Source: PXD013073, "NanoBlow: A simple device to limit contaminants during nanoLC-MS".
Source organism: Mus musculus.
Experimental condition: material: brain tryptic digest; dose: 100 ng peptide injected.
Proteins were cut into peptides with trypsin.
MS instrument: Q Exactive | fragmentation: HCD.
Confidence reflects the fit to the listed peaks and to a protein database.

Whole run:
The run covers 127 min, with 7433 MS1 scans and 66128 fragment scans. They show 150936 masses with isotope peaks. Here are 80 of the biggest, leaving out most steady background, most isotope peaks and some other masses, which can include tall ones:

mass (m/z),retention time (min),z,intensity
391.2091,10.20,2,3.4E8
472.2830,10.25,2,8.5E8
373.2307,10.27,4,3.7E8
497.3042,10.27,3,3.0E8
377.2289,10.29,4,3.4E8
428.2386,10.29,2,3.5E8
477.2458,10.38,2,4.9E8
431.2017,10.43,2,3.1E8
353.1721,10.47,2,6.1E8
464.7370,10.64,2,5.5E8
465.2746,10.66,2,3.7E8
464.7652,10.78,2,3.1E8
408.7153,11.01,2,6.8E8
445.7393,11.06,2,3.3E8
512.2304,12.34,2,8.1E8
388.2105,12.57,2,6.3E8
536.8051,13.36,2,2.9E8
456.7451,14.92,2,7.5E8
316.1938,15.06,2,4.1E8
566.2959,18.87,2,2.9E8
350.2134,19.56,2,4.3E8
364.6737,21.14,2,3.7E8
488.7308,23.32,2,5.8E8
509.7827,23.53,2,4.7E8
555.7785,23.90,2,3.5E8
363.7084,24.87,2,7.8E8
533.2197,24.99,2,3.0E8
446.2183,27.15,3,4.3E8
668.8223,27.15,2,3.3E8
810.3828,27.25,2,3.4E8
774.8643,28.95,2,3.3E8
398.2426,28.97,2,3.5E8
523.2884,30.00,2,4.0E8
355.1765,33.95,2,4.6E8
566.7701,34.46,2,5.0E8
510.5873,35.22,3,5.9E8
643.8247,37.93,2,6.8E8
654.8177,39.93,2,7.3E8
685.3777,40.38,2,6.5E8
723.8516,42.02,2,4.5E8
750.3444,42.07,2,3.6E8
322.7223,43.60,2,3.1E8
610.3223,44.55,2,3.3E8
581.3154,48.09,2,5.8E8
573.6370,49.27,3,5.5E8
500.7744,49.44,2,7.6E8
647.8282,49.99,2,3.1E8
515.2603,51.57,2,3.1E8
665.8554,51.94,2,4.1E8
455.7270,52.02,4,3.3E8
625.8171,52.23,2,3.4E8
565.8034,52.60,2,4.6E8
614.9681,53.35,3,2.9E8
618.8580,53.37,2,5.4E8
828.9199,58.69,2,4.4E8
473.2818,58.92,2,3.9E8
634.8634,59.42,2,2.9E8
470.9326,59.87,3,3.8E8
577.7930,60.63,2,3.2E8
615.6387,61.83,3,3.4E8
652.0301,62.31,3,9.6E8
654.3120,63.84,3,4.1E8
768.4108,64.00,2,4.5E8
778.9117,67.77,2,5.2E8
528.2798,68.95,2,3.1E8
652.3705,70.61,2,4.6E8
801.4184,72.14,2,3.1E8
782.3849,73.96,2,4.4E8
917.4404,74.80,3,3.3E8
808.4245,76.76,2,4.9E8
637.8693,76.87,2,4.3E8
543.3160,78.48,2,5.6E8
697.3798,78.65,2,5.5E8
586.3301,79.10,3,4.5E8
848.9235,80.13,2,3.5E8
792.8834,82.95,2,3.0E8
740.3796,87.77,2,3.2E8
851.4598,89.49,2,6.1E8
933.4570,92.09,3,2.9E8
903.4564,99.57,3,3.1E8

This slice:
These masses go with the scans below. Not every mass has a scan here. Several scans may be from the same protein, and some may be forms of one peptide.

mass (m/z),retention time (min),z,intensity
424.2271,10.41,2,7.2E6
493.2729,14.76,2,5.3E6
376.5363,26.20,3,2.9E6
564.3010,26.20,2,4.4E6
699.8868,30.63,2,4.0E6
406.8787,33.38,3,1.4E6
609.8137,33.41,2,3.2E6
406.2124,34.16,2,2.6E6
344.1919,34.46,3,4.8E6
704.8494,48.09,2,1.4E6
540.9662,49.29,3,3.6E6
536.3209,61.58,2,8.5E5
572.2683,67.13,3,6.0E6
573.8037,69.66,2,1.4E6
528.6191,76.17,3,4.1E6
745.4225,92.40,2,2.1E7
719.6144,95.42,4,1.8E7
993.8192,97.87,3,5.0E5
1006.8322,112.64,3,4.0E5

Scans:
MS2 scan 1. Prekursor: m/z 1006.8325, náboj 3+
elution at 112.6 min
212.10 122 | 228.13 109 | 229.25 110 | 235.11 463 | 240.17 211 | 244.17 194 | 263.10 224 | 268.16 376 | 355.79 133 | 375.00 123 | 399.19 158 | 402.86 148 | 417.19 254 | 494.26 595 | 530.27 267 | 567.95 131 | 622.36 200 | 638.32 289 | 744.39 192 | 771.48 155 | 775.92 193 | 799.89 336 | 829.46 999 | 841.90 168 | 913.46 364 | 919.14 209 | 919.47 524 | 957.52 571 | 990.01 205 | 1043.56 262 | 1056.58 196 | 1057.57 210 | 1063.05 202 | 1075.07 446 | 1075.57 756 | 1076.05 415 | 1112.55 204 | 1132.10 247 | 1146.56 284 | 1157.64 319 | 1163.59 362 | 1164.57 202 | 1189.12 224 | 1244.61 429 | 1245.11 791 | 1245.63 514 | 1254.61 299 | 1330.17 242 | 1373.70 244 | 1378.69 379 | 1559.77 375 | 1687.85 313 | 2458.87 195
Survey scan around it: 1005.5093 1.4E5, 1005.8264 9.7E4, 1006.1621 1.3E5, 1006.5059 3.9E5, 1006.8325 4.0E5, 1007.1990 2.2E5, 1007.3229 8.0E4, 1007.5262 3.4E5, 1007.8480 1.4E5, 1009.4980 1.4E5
Explained peaks: y7 at 829.46 | y8 at 957.52 | y9 at 1056.58 | y10 at 1157.64 | y12 at 1373.70 | y13 at 1559.77 | y14 at 1687.85 | y20++ at 1163.59 | y21++ at 1245.11 | y23++ at 1330.17 | y24++ at 1378.69 | b2 at 263.10 | a2 at 235.11 | internal PGI at 268.16
Leading candidate: DFPGIYTTIN(deam)AHQWSETVQPIMEALR (confidence 0.45) or DFPGIYTTINAHQ(deam)WSETVQPIMEALR (confidence 0.40)
Same sequence; the site is what is uncertain.
Source protein: COP9 signalosome complex subunit 8 (Cops8, Q8VBV7)

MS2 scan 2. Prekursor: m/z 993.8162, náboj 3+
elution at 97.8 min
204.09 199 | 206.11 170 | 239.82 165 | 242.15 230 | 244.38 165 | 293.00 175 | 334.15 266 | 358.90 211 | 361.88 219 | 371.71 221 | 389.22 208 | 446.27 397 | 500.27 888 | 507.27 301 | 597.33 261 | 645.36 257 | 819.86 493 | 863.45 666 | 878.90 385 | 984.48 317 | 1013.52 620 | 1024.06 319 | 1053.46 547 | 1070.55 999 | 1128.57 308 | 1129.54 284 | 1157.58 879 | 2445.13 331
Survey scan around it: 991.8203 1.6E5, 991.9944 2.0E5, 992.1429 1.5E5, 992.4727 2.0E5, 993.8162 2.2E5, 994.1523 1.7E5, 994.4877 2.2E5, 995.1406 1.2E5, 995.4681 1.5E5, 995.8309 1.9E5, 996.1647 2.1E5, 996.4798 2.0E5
Explained peaks: y4 at 446.27 | y7 at 645.36 | y11 at 1013.52 | y11++ at 507.27 | y12 at 1070.55 | y13 at 1157.58 | y24++ at 1128.57 | b3 at 334.15 | b9 at 1053.46 | y5-NH3 at 500.27 | b25-H2O at 2445.13 | internal LQ at 242.15
Leading candidate: MTTFQDSELSGELQAALSGPAEAGAAAVEK (confidence 0.90)
Source protein: Caskin-1 (Caskin1, Q6P9K8)

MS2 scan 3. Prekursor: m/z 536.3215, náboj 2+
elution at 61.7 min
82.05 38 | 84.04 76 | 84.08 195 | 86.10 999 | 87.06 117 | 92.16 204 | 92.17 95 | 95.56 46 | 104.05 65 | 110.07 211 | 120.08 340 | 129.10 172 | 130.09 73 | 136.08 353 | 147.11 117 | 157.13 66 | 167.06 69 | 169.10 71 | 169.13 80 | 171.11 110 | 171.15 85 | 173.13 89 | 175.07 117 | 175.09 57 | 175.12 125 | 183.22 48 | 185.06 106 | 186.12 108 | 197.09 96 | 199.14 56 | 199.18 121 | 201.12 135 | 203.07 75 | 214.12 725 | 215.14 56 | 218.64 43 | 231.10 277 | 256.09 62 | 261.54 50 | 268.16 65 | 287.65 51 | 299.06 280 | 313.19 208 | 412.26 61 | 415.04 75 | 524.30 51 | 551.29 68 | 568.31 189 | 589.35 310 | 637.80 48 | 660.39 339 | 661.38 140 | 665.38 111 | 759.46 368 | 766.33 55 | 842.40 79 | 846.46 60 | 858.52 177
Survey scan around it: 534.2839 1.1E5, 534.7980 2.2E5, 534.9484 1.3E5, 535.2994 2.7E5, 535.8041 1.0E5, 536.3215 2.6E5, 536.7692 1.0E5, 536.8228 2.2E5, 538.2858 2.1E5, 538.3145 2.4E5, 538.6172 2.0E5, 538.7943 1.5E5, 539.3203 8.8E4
Explained peaks: y1 at 175.12 | y5 at 589.35 | y6 at 660.39 | y7 at 759.46 | y8 at 858.52 | b2 at 214.12 | b3 at 313.19 | b4 at 412.26 | b2-NH3 at 197.09 | a2 at 186.12 | internal AP at 169.10 | internal VA at 171.11 | internal VV-CO at 171.15 | internal VV at 199.14 | internal VAP at 268.16 | imm(L/I) at 86.10 | imm(N) at 87.06 | imm(F) at 120.08
Leading candidate: VNVVAPGFIR (confidence 0.99)
Source protein: 3-oxoacyl-[acyl-carrier-protein] reductase (Cbr4, Q91VT4)

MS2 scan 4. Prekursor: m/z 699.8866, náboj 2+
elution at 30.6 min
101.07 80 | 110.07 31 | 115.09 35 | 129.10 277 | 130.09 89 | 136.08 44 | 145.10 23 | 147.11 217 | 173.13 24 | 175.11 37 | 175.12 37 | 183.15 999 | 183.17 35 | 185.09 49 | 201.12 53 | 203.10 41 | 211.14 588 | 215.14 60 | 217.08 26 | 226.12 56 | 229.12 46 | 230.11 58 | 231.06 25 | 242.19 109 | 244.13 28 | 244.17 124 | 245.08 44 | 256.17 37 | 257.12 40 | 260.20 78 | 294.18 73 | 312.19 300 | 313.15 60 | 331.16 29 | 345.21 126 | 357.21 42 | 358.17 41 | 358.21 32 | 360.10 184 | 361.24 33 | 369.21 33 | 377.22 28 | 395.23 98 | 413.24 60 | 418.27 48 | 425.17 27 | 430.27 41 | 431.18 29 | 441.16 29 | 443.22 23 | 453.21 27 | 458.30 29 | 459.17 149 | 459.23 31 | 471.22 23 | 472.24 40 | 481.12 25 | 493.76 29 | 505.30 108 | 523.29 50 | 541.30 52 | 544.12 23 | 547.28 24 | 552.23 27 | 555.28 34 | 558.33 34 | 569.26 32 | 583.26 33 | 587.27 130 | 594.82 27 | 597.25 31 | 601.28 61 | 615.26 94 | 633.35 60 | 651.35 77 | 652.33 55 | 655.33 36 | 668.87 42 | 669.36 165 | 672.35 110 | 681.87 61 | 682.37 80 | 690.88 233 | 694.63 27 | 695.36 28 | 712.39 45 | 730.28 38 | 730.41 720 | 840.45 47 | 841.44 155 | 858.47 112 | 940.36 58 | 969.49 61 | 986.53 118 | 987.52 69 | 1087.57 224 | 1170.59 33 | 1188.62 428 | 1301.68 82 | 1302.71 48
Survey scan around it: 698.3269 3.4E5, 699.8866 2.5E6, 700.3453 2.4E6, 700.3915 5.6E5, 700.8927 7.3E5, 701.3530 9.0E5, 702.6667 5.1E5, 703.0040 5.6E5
Explained peaks: y1 at 147.11 | y2 at 260.20 | y3 at 361.24 | y4 at 418.27 | y5 at 505.30 | y6 at 633.35 | y7 at 730.41 | y8 at 858.47 | y9 at 986.53 | y9++ at 493.76 | y10 at 1087.57 | y11 at 1188.62 | y11++ at 594.82 | b2 at 211.14 | b3 at 312.19 | b4 at 413.24 | b5 at 541.30 | b6 at 669.36 | y1-H2O at 129.10 | y1-NH3 at 130.09 | y2-H2O at 242.19 | y7-H2O at 712.39 | y8-H2O at 840.45 | y8-NH3 at 841.44 | y9-NH3 at 969.49 | y11-H2O at 1170.59 | b3-H2O at 294.18 | b4-H2O at 395.23 | b5-H2O at 523.29 | b6-NH3 at 652.33 | a2 at 183.15 | precursor-H2O++ at 690.88 | internal TT-CO at 175.11 | internal TT-H2O at 185.09 | internal TT at 203.10 | internal LT at 215.14 | internal QP at 226.12 | internal TQ at 230.11 | internal QQ at 257.12 | internal PQS at 313.15 | internal TTQ at 331.16 | internal TQQ at 358.17 | imm(Q) at 101.07
Leading candidate: PLTTQQPQSGTLK (confidence 0.99)
Source protein: Synapsin-2 (Syn2, Q64332)

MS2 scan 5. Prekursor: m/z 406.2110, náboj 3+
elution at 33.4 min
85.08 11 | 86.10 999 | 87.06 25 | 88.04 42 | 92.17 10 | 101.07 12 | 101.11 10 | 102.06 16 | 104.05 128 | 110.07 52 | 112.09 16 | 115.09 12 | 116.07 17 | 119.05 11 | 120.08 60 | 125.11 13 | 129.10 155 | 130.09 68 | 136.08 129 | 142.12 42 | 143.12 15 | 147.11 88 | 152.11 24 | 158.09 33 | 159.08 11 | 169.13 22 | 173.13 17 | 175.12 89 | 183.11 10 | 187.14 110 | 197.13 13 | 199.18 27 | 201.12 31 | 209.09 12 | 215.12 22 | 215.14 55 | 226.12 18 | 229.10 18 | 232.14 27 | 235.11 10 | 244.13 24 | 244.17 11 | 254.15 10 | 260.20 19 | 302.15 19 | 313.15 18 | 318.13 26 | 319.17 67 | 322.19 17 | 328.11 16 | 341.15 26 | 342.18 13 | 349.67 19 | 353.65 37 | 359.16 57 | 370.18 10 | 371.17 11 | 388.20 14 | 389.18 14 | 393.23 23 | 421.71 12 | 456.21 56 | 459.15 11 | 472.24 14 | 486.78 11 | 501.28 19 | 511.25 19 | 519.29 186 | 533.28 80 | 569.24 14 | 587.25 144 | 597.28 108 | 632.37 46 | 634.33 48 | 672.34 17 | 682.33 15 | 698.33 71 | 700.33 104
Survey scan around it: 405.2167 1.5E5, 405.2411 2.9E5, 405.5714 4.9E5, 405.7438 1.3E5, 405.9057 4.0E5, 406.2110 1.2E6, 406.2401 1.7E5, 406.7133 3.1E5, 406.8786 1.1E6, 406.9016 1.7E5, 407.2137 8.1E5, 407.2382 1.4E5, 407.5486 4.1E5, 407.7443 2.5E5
Explained peaks: y1 at 175.12 | y2 at 232.14 | y3 at 319.17 | y5 at 519.29 | y6 at 632.37 | b2 at 226.12 | b3 at 341.15 | y1-NH3 at 158.09 | y2-NH3 at 215.12 | y3-NH3 at 302.15 | y4-H2O at 388.20 | y4-NH3 at 389.18 | y5-H2O at 501.28 | b2-NH3 at 209.09 | a1 at 101.11 | a3 at 313.15 | internal LS-CO at 173.13 | internal LS-H2O at 183.11 | internal LS at 201.12 | imm(L/I) at 86.10 | imm(D) at 88.04 | imm(M) at 104.05 | imm(R-NH3) at 112.09
Leading candidate: KD(-h2o)DPM(ox)LLSSGR (confidence 0.40) or KDD(-h2o)PM(ox)LLSSGR (confidence 0.35)
Same sequence; the site is what is uncertain.
Source protein: Protein-L-isoaspartate(D-aspartate) O-methyltransferase (Pcmt1, P23506), if the peptide is right

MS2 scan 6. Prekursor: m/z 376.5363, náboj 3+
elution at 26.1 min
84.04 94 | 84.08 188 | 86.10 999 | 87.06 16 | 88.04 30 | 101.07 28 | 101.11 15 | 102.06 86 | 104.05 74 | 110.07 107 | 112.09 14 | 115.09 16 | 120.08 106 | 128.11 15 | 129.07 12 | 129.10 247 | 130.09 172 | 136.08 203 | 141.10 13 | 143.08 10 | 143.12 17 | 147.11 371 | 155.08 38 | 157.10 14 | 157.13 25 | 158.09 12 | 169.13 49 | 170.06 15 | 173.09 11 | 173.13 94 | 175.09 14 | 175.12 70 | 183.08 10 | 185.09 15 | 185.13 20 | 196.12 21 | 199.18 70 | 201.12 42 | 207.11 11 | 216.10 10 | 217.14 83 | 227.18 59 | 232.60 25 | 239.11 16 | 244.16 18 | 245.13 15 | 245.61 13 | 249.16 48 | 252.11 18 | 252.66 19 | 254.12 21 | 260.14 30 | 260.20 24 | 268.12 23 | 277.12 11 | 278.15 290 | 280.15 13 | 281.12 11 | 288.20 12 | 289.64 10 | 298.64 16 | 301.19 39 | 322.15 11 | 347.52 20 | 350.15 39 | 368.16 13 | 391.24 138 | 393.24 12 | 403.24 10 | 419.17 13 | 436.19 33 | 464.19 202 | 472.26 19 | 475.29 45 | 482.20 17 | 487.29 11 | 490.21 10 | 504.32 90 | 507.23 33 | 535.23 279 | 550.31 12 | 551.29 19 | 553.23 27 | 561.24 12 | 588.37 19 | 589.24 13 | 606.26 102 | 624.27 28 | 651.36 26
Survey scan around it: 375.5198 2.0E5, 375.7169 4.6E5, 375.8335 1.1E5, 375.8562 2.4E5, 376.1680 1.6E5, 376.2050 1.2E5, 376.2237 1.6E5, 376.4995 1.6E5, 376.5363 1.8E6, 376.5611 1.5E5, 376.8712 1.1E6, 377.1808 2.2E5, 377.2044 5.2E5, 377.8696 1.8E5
Explained peaks: y1 at 147.11 | y2 at 278.15 | y3 at 391.24 | y3++ at 196.12 | y4 at 504.32 | y4++ at 252.66 | b3 at 368.16 | b4 at 482.20 | b5 at 553.23 | b5++ at 277.12 | b6 at 624.27 | y1-H2O at 129.10 | y1-NH3 at 130.09 | y2-H2O at 260.14 | b3-H2O at 350.15 | b4-H2O at 464.19 | b4-H2O++ at 232.60 | b5-H2O at 535.23 | b5-H2O++ at 268.12 | b6-H2O at 606.26 | a1 at 102.06 | internal AA-CO at 115.09 | internal AA at 143.08 | internal AI-CO at 157.13 | internal AI at 185.13 | internal II-CO at 199.18 | internal IM-CO at 217.14 | internal II at 227.18 | internal TH at 239.11 | internal IM at 245.13 | internal HN at 252.11 | imm(E-H2O) at 84.04 | imm(K-NH3) at 84.08 | imm(L/I) at 86.10 | imm(N) at 87.06 | imm(K) at 101.11 | imm(M) at 104.05 | imm(H) at 110.07
Leading candidate: ETHNAAIIMK (confidence 0.99)
Source protein: Glia maturation factor beta (Gmfb, Q9CQI3)

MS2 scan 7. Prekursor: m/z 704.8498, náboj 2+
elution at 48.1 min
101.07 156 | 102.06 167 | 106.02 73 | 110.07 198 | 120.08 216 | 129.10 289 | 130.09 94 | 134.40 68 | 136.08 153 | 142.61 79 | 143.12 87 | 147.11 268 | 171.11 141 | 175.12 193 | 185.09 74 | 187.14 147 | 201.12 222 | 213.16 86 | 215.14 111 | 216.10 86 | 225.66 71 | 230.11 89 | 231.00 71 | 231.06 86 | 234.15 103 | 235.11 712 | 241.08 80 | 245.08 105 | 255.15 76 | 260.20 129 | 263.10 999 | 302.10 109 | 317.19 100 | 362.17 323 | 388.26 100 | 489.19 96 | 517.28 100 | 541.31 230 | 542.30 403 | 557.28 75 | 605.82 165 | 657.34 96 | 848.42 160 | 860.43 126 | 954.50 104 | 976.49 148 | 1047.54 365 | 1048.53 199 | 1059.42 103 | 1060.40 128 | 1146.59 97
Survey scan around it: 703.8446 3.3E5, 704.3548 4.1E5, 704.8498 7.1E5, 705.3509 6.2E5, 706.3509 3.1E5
Explained peaks: y1 at 147.11 | y2 at 260.20 | y3 at 388.26 | y7 at 848.42 | y8 at 976.49 | y9 at 1047.54 | y10 at 1146.59 | b2 at 263.10 | b3 at 362.17 | y1-H2O at 129.10 | y1-NH3 at 130.09 | a2 at 235.11 | internal VA-CO at 143.12 | internal VA at 171.11 | internal NT at 216.10 | imm(Q) at 101.07 | imm(F) at 120.08
Leading candidate: DFVAQNNTMQIK (confidence 0.99)
Source protein: Protein VAC14 homolog (Vac14, Q80WQ2)

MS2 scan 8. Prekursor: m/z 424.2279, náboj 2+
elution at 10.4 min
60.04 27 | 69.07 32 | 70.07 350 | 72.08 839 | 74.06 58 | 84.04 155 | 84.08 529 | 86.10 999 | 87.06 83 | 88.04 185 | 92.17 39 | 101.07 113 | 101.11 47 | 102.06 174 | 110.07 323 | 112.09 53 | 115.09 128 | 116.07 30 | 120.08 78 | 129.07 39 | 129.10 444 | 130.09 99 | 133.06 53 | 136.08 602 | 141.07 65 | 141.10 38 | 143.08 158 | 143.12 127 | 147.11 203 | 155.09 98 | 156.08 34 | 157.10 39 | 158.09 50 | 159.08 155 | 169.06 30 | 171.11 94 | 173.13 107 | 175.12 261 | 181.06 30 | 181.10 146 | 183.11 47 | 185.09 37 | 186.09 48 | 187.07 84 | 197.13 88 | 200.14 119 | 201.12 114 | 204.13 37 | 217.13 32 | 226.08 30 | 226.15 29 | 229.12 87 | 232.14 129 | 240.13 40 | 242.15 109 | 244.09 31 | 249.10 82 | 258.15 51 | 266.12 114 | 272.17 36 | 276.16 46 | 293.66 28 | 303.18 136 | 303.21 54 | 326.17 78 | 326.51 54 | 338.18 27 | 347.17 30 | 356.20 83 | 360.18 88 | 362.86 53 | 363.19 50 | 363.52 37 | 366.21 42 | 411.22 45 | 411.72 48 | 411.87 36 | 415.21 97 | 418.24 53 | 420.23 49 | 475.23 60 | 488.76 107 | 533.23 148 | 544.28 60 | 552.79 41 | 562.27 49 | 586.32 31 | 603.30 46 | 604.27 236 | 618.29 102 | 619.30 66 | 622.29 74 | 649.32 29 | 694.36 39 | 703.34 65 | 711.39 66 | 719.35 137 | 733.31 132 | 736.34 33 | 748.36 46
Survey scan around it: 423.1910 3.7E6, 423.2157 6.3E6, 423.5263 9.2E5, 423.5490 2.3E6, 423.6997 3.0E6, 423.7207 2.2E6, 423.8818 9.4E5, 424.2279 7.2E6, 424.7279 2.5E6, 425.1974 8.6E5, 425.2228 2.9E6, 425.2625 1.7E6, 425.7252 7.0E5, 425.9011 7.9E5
Explained peaks: y1 at 175.12 | y3 at 347.17 | y5 at 475.23 | y6 at 622.29 | y7 at 719.35 | y7++ at 360.18 | b2 at 226.15 | y1-NH3 at 158.09 | b3-NH3 at 356.20 | a1 at 101.11 | imm(P) at 70.07 | imm(K-NH3) at 84.08 | imm(D) at 88.04 | imm(R-NH3) at 112.09 | imm(F) at 120.08
Leading candidate: KPFAGGDR (confidence 0.90)
Source protein: Caskin-1 (Caskin1, Q6P9K8)

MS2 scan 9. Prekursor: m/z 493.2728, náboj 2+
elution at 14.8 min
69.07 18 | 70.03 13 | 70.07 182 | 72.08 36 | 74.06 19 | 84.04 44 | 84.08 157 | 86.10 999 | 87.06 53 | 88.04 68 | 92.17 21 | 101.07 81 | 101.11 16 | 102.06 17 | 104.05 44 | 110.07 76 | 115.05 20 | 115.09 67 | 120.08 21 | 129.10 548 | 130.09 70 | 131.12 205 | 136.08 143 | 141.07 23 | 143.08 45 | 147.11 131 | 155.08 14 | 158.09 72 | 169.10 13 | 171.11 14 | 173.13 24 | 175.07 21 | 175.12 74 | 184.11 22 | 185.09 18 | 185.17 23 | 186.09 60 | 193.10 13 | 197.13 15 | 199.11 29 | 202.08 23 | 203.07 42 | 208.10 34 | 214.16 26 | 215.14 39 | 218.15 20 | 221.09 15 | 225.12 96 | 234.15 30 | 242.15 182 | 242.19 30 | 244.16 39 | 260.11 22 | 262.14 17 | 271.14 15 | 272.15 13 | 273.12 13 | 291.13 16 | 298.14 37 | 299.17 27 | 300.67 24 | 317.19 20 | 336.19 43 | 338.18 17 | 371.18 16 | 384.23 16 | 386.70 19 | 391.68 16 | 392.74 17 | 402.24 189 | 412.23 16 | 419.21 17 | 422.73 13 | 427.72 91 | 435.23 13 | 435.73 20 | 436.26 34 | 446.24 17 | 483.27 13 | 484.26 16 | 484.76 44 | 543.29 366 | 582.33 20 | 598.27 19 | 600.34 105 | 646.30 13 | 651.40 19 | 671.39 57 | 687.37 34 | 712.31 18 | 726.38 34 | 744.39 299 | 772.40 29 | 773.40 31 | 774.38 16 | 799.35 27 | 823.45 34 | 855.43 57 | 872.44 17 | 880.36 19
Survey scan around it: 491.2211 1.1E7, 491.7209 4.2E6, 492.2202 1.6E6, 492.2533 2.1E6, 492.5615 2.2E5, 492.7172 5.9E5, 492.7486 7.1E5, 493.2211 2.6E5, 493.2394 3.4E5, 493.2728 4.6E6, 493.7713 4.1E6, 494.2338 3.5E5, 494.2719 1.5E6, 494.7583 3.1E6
Explained peaks: y1 at 147.11 | y2 at 234.15 | y4 at 402.24 | y6 at 600.34 | y6++ at 300.67 | y7 at 687.37 | y8 at 744.39 | y9 at 872.44 | b2 at 242.15 | b3 at 299.17 | y1-H2O at 129.10 | y1-NH3 at 130.09 | y4-H2O at 384.23 | y6-H2O at 582.33 | y8-H2O at 726.38 | y9-NH3 at 855.43 | y9-H2O++ at 427.72 | b2-NH3 at 225.12 | a2 at 214.16 | precursor-H2O++ at 484.26 | internal QG-CO at 158.09 | internal PA at 169.10 | internal PT-CO at 171.11 | internal SP at 185.09 | internal QG at 186.09 | internal PT at 199.11 | internal QGS at 273.12 | imm(P) at 70.07 | imm(T) at 74.06 | imm(Q-NH3) at 84.04 | imm(K-NH3) at 84.08 | imm(L/I) at 86.10 | imm(Q) at 101.07 | imm(K) at 101.11
Leading candidate: IQGSPTPASK (confidence 0.99)
Source protein: Caskin-1 (Caskin1, Q6P9K8)

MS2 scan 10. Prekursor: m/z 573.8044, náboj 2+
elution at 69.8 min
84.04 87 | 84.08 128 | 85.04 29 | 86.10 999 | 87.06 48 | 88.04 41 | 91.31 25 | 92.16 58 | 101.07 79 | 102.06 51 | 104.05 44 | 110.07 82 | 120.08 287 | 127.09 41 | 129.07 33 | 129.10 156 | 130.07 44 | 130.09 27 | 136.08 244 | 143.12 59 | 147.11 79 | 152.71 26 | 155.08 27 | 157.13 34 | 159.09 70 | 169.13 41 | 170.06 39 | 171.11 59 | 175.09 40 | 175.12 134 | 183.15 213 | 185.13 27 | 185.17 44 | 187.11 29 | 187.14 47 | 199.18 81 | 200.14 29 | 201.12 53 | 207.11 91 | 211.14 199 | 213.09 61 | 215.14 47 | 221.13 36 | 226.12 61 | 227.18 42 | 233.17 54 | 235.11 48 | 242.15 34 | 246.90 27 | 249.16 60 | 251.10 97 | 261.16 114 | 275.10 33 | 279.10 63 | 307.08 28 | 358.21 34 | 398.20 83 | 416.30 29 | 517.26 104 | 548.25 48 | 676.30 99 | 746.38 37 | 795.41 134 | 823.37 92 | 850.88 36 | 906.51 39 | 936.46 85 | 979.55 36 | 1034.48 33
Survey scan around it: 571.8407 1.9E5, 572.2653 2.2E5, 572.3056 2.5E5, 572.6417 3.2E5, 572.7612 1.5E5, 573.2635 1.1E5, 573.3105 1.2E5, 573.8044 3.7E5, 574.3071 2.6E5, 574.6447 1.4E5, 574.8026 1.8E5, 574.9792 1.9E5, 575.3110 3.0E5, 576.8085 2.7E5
Explained peaks: y1 at 147.11 | y2 at 261.16 | y5 at 676.30 | y6 at 823.37 | y7 at 936.46 | y8++ at 517.26 | b2 at 211.14 | y1-H2O at 129.10 | y1-NH3 at 130.09 | a2 at 183.15 | internal PLF at 358.21 | imm(K-NH3) at 84.08 | imm(L/I) at 86.10 | imm(N) at 87.06 | imm(D) at 88.04 | imm(F) at 120.08 | imm(W) at 159.09
Leading candidate: LPLFWNDNK (confidence 0.99)
Source protein: Carboxypeptidase M (Cpm, Q80V42)

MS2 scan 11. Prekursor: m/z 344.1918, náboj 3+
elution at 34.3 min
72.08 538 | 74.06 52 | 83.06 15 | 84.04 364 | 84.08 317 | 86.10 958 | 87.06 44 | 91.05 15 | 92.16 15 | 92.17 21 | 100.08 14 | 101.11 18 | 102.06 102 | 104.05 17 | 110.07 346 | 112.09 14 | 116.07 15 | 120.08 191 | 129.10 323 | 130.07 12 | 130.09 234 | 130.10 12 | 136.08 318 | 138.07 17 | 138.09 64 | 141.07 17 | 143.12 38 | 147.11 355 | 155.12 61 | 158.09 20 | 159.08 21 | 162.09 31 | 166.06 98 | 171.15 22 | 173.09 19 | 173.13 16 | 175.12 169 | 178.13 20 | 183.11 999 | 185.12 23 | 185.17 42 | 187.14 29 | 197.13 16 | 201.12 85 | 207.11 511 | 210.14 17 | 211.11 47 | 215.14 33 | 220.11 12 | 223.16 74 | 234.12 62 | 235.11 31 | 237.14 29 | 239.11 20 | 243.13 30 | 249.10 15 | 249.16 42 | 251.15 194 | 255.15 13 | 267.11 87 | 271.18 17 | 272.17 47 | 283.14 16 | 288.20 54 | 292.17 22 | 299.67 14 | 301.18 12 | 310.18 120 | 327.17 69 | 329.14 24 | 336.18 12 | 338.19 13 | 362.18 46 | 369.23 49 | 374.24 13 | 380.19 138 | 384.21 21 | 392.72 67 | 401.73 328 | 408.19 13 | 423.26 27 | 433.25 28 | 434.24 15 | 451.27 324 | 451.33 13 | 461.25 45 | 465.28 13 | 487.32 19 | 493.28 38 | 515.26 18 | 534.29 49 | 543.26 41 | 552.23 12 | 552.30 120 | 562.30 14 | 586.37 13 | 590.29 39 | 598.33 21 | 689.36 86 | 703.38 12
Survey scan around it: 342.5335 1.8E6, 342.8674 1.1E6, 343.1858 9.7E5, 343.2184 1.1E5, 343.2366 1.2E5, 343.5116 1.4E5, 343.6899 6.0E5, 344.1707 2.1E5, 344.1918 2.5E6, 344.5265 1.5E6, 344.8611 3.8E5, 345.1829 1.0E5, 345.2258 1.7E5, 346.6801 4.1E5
Explained peaks: y1 at 147.11 | y1++ at 74.06 | y2 at 310.18 | y3 at 423.26 | y4 at 552.30 | y5 at 689.36 | y6++ at 401.73 | y7+++ at 301.18 | y1-H2O at 129.10 | y1-NH3 at 130.09 | y2-H2O at 292.17 | y4-H2O at 534.29 | y5-H2O++ at 336.18 | y6-H2O++ at 392.72 | b2-H2O at 211.11 | b4-H2O at 461.25 | b5-H2O at 590.29 | b6-H2O at 703.38 | a1 at 102.06 | a2 at 201.12 | precursor-H2O+++ at 338.19 | internal EL-CO at 215.14 | internal LH-CO at 223.16 | internal HE-CO at 239.11 | internal EL at 243.13 | internal HE-H2O at 249.10 | internal LH at 251.15 | internal HE at 267.11 | internal LHE-H2O at 362.18 | internal LHE at 380.19 | internal LHEL at 493.28 | internal HELY at 543.26 | imm(V) at 72.08 | imm(E-H2O) at 84.04 | imm(K-NH3) at 84.08 | imm(L/I) at 86.10 | imm(K) at 101.11 | imm(H) at 110.07 | imm(Y) at 136.08
Leading candidate: EVLHELYK (confidence 0.99)
Source protein: V-type proton ATPase subunit C 1 (Atp6v1c1, Q9Z1G3)

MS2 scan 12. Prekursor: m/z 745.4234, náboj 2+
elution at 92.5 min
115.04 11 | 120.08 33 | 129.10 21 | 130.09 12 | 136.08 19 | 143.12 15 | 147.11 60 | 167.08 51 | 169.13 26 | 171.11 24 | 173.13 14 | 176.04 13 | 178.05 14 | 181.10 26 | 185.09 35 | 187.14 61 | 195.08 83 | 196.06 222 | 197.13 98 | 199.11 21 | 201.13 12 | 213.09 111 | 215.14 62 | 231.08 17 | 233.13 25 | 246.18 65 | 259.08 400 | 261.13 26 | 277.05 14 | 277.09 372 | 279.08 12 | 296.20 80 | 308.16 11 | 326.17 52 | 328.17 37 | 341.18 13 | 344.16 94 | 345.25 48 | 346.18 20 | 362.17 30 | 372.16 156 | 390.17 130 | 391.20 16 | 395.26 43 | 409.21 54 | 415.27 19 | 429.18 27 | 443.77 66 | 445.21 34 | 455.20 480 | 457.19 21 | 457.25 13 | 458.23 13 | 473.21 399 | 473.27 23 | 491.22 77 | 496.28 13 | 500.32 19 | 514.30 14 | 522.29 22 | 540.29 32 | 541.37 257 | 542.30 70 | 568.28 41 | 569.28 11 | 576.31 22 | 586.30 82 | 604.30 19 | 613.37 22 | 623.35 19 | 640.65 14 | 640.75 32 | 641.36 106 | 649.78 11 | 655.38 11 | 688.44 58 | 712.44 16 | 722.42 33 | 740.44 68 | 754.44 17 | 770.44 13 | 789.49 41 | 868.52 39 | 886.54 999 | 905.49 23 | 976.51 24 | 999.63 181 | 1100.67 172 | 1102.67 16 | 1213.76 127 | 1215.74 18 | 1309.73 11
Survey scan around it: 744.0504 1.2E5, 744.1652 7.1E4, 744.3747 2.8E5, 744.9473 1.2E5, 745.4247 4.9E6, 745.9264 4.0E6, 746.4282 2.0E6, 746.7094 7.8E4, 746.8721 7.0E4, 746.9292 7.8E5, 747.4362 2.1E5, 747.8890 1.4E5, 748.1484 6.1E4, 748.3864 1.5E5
Explained peaks: y1 at 147.11 | y2 at 246.18 | y3 at 345.25 | y5 at 541.37 | y6 at 688.44 | y7 at 789.49 | y8 at 886.54 | y8++ at 443.77 | y9 at 999.63 | y9++ at 500.32 | y10 at 1100.67 | y11 at 1213.76 | b2 at 277.09 | b3 at 390.17 | b4 at 491.22 | b5 at 604.30 | y1-H2O at 129.10 | y1-NH3 at 130.09 | y8-H2O at 868.52 | b2-CH4SO at 213.09 | b2-H2O at 259.08 | b3-CH4SO at 326.17 | b3-H2O at 372.16 | b4-H2O at 473.21 | b5-H2O at 586.30 | a3 at 362.17 | a5 at 576.31 | internal PV-CO at 169.13 | internal PT-CO at 171.11 | internal PT-H2O at 181.10 | internal LT-CO at 187.14 | internal PV at 197.13 | internal PT at 199.11 | internal LT at 215.14 | internal M(ox)L-CO at 233.13 | internal M(ox)L at 261.13 | internal PVV at 296.20 | internal PTF-H2O at 328.17 | internal PTF at 346.18 | internal PVVV at 395.26 | internal PTFPV at 542.30 | internal PTFPVV at 641.36 | imm(F) at 120.08
Leading candidate: EM(ox)LTLPTFPVVVK (confidence 0.99)
Source protein: Synapsin-2 (Syn2, Q64332)

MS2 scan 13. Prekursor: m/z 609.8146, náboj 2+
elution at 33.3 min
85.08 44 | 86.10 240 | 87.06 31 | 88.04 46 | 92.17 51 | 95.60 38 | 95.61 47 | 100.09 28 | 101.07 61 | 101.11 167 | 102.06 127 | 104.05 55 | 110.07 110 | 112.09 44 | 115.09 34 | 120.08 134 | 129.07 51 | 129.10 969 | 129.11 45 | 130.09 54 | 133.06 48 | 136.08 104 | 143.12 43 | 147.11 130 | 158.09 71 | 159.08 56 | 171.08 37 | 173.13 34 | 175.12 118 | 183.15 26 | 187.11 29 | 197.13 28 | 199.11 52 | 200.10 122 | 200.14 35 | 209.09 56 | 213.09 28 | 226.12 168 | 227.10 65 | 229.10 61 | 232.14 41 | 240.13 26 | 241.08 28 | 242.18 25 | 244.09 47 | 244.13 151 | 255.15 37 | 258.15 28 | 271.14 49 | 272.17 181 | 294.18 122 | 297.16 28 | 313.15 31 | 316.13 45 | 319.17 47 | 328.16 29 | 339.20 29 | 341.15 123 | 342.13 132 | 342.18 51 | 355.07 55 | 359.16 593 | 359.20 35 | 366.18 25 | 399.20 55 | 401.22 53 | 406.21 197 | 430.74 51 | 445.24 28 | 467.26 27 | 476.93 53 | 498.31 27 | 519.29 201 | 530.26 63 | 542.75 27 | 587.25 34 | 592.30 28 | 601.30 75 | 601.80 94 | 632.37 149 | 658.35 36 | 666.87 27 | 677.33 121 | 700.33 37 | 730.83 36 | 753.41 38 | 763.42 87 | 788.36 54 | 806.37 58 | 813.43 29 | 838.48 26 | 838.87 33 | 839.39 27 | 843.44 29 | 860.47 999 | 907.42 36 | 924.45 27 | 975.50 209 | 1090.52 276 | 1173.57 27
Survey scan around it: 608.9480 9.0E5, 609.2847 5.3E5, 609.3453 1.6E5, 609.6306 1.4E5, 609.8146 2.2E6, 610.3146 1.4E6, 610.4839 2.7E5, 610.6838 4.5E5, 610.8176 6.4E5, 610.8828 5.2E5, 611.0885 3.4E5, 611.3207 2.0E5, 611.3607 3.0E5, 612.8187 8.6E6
Explained peaks: y1 at 175.12 | y2 at 232.14 | y3 at 319.17 | y4 at 406.21 | y5 at 519.29 | y6 at 632.37 | y7 at 763.42 | y8 at 860.47 | y8++ at 430.74 | y9 at 975.50 | y10 at 1090.52 | b2 at 244.13 | b3 at 359.16 | b5 at 587.25 | b6 at 700.33 | y1-NH3 at 158.09 | y8-NH3 at 843.44 | b2-H2O at 226.12 | b2-NH3 at 227.10 | b3-H2O at 341.15 | b3-NH3 at 342.13 | a1 at 101.11 | precursor-NH3++ at 601.30 | internal DP at 213.09 | internal PM at 229.10 | internal PML at 342.18 | imm(L/I) at 86.10 | imm(D) at 88.04 | imm(M) at 104.05 | imm(R-NH3) at 112.09 | imm(R) at 129.11 | precursor-NH3++ iso1 at 601.80
Leading candidate: KDDPMLLSSGR (confidence 0.99)
Source protein: Protein-L-isoaspartate(D-aspartate) O-methyltransferase (Pcmt1, P23506)

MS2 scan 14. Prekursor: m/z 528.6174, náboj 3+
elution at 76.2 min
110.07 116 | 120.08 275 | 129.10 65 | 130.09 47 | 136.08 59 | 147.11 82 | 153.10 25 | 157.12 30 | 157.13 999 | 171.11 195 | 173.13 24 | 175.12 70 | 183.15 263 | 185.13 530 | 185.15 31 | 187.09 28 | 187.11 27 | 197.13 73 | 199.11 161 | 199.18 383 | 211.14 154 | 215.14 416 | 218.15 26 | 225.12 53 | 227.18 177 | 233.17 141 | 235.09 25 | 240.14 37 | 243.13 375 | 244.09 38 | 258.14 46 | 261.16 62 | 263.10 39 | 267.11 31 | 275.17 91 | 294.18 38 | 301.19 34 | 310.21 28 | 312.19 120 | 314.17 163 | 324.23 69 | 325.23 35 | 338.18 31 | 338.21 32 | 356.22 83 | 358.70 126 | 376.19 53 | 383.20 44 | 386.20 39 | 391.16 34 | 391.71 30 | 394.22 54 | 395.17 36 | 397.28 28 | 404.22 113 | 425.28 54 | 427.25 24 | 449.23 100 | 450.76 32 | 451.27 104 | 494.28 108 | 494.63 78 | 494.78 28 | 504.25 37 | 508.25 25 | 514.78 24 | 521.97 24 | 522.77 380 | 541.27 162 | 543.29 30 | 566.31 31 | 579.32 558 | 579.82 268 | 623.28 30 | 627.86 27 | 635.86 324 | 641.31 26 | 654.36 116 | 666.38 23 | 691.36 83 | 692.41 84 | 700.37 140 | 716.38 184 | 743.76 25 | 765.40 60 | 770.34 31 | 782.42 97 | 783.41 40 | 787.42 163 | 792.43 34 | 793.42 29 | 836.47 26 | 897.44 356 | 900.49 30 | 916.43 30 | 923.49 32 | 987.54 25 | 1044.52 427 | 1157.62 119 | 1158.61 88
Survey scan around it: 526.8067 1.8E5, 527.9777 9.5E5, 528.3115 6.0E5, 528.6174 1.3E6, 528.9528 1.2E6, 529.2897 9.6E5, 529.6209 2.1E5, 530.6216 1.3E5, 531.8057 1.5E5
Explained peaks: y1 at 147.11 | y2 at 218.15 | y3 at 275.17 | y4 at 404.22 | y5 at 541.27 | y6 at 654.36 | y7 at 782.42 | y7++ at 391.71 | y8 at 897.44 | y8++ at 449.23 | y9 at 1044.52 | y12++ at 700.37 | b2 at 185.13 | b3 at 314.17 | b4 at 427.25 | y1-H2O at 129.10 | y1-NH3 at 130.09 | y3-NH3 at 258.14 | y4-H2O at 386.20 | y7-NH3++ at 383.20 | y12-H2O++ at 691.36 | a2 at 157.13 | precursor++ at 792.43 | internal LEL at 356.22 | internal LFD at 376.19 | internal FDQ at 391.16 | internal HEGA at 395.17 | internal LFDQ at 504.25 | internal QLHE at 508.25 | imm(H) at 110.07 | imm(F) at 120.08
Leading candidate: ALELLFDQLHEGAK (confidence 0.99)
Source protein: Protein-L-isoaspartate(D-aspartate) O-methyltransferase (Pcmt1, P23506)

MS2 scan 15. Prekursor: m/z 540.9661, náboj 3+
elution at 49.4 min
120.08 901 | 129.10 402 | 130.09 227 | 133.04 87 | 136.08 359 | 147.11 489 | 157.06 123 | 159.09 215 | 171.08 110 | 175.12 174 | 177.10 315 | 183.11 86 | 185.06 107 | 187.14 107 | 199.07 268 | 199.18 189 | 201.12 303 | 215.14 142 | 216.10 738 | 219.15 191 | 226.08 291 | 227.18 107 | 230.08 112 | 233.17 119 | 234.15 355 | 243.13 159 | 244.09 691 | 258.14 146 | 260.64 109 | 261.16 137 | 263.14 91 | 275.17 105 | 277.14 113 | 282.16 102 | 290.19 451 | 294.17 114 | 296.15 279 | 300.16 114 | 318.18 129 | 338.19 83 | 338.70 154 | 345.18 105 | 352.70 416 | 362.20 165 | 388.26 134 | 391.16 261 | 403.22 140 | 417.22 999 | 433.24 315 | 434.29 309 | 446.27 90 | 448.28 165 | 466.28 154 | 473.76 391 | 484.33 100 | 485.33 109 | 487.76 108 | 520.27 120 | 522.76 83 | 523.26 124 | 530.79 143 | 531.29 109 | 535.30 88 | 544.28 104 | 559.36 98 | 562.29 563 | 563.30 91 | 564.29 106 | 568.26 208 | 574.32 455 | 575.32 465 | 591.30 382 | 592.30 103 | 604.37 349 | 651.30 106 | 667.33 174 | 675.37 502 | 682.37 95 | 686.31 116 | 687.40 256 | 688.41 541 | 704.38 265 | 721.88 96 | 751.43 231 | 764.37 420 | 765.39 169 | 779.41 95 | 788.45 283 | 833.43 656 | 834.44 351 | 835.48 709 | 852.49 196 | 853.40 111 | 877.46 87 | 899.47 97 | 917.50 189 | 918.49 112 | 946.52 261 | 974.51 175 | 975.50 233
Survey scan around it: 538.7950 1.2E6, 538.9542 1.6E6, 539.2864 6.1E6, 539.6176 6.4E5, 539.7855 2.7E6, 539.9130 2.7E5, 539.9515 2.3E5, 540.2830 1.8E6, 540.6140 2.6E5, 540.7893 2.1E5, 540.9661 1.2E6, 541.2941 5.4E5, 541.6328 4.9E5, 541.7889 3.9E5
Explained peaks: y1 at 147.11 | y2 at 234.15 | y3 at 362.20 | y4 at 433.24 | y5 at 562.29 | y6 at 675.37 | y6++ at 338.19 | y7 at 788.45 | y8 at 917.50 | b2 at 294.17 | b4 at 520.27 | b4++ at 260.64 | b5 at 591.30 | b5++ at 296.15 | b6 at 704.38 | b6++ at 352.70 | b7 at 833.43 | b7++ at 417.22 | b8 at 946.52 | b8++ at 473.76 | y1-H2O at 129.10 | y1-NH3 at 130.09 | y3-NH3 at 345.18 | y5-H2O at 544.28 | y8-H2O at 899.47 | b2-NH3 at 277.14
Leading candidate: HRPEALELLEAQSK (confidence 0.99)
Source protein: Kv channel-interacting protein 4 (Kcnip4, Q6PHZ8)

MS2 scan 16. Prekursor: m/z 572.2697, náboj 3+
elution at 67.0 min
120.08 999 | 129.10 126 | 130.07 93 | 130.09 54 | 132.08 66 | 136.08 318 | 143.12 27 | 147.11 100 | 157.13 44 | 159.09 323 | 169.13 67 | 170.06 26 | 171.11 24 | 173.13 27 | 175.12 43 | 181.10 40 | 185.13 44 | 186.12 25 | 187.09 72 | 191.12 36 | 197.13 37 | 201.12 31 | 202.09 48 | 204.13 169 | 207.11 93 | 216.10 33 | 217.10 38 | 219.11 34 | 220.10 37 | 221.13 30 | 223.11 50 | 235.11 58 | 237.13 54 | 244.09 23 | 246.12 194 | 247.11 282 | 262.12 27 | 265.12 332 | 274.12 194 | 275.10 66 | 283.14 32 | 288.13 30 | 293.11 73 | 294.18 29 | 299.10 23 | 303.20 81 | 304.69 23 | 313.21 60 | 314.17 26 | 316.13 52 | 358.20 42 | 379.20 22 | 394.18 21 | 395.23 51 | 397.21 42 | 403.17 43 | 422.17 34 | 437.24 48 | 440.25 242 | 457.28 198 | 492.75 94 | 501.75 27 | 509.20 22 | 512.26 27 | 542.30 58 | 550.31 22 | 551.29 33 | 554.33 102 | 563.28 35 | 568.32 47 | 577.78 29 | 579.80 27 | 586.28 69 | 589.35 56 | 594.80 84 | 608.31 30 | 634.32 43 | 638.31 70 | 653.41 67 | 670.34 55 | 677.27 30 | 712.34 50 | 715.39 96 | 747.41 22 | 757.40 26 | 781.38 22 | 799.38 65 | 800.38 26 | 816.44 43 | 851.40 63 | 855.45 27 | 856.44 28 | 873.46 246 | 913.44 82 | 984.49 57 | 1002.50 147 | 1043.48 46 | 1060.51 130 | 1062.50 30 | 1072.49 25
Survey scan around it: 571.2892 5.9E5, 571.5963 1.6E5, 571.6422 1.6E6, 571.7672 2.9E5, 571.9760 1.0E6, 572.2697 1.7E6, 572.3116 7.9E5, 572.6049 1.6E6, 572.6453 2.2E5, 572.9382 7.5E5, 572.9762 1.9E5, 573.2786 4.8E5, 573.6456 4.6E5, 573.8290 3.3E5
Explained peaks: y1 at 147.11 | y2 at 204.13 | y3 at 303.20 | y5 at 568.32 | y6 at 715.39 | y6++ at 358.20 | y7 at 816.44 | y8 at 873.46 | y8++ at 437.24 | y9 at 1002.50 | y9++ at 501.75 | y10++ at 594.80 | y11++ at 638.31 | b2 at 293.11 | y1-H2O at 129.10 | y1-NH3 at 130.09 | y2-H2O at 186.12 | y5-NH3 at 551.29 | y8-H2O at 855.45 | y8-NH3 at 856.44 | y9-H2O at 984.49 | y9-H2O++ at 492.75 | y10-NH3++ at 586.28 | b2-H2O at 275.10 | b3-H2O at 422.17 | b4-H2O at 509.20 | a2 at 265.12 | internal FS-CO at 207.11 | internal FS-H2O at 217.10 | internal FS at 235.11 | internal HV at 237.13 | internal SW-CO at 246.12 | internal SW at 274.12 | internal WE-CO at 288.13 | internal WE at 316.13 | internal FQHV at 512.26 | imm(F) at 120.08 | imm(Y) at 136.08 | imm(W) at 159.09
Leading candidate: EYFSWEGTFQHVGK (confidence 0.99)
Source protein: Elongation factor 1-gamma (Eef1g, Q9D8N0)

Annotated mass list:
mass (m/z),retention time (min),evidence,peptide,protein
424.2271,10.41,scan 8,KPFAGGDR,Caskin1
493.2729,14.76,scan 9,IQGSPTPASK,Caskin1
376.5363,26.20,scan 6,ETHNAAIIMK,Gmfb
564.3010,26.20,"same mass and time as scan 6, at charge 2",ETHNAAIIMK,Gmfb
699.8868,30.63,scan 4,PLTTQQPQSGTLK,Syn2
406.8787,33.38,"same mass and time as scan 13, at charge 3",KDDPMLLSSGR,Pcmt1
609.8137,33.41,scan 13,KDDPMLLSSGR,Pcmt1
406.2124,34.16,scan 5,KD(-h2o)DPM(ox)LLSSGR (only a guess),"Pcmt1, if the peptide is right"
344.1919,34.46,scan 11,EVLHELYK,Atp6v1c1
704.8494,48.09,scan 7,DFVAQNNTMQIK,Vac14
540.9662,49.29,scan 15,HRPEALELLEAQSK,Kcnip4
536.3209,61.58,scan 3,VNVVAPGFIR,Cbr4
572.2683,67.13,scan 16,EYFSWEGTFQHVGK,Eef1g
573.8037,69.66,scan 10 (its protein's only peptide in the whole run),LPLFWNDNK,Cpm (rests on one peptide)
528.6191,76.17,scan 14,ALELLFDQLHEGAK,Pcmt1
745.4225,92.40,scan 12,EM(ox)LTLPTFPVVVK,Syn2
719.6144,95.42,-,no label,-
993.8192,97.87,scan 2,MTTFQDSELSGELQAALSGPAEAGAAAVEK,Caskin1
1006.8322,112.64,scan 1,DFPGIYTTIN(deam)AHQWSETVQPIMEALR (site uncertain),Cops8

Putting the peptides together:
- Scans 2, 8 and 9: 3 peptides of Caskin-1 (Caskin1, Q6P9K8). These scans cover residues 380-387, 653-682 and 1241-1250 of its 1431 residues.
- Scans 4 and 12: 2 peptides of Synapsin-2 (Syn2, Q64332). These scans cover residues 258-270 and 430-442 of its 586 residues.
- Scans 13 and 14: 2 peptides of Protein-L-isoaspartate(D-aspartate) O-methyltransferase (Pcmt1, P23506). These scans cover residues 68-81 and 125-135 of its 227 residues. Scan 5 may belong here too.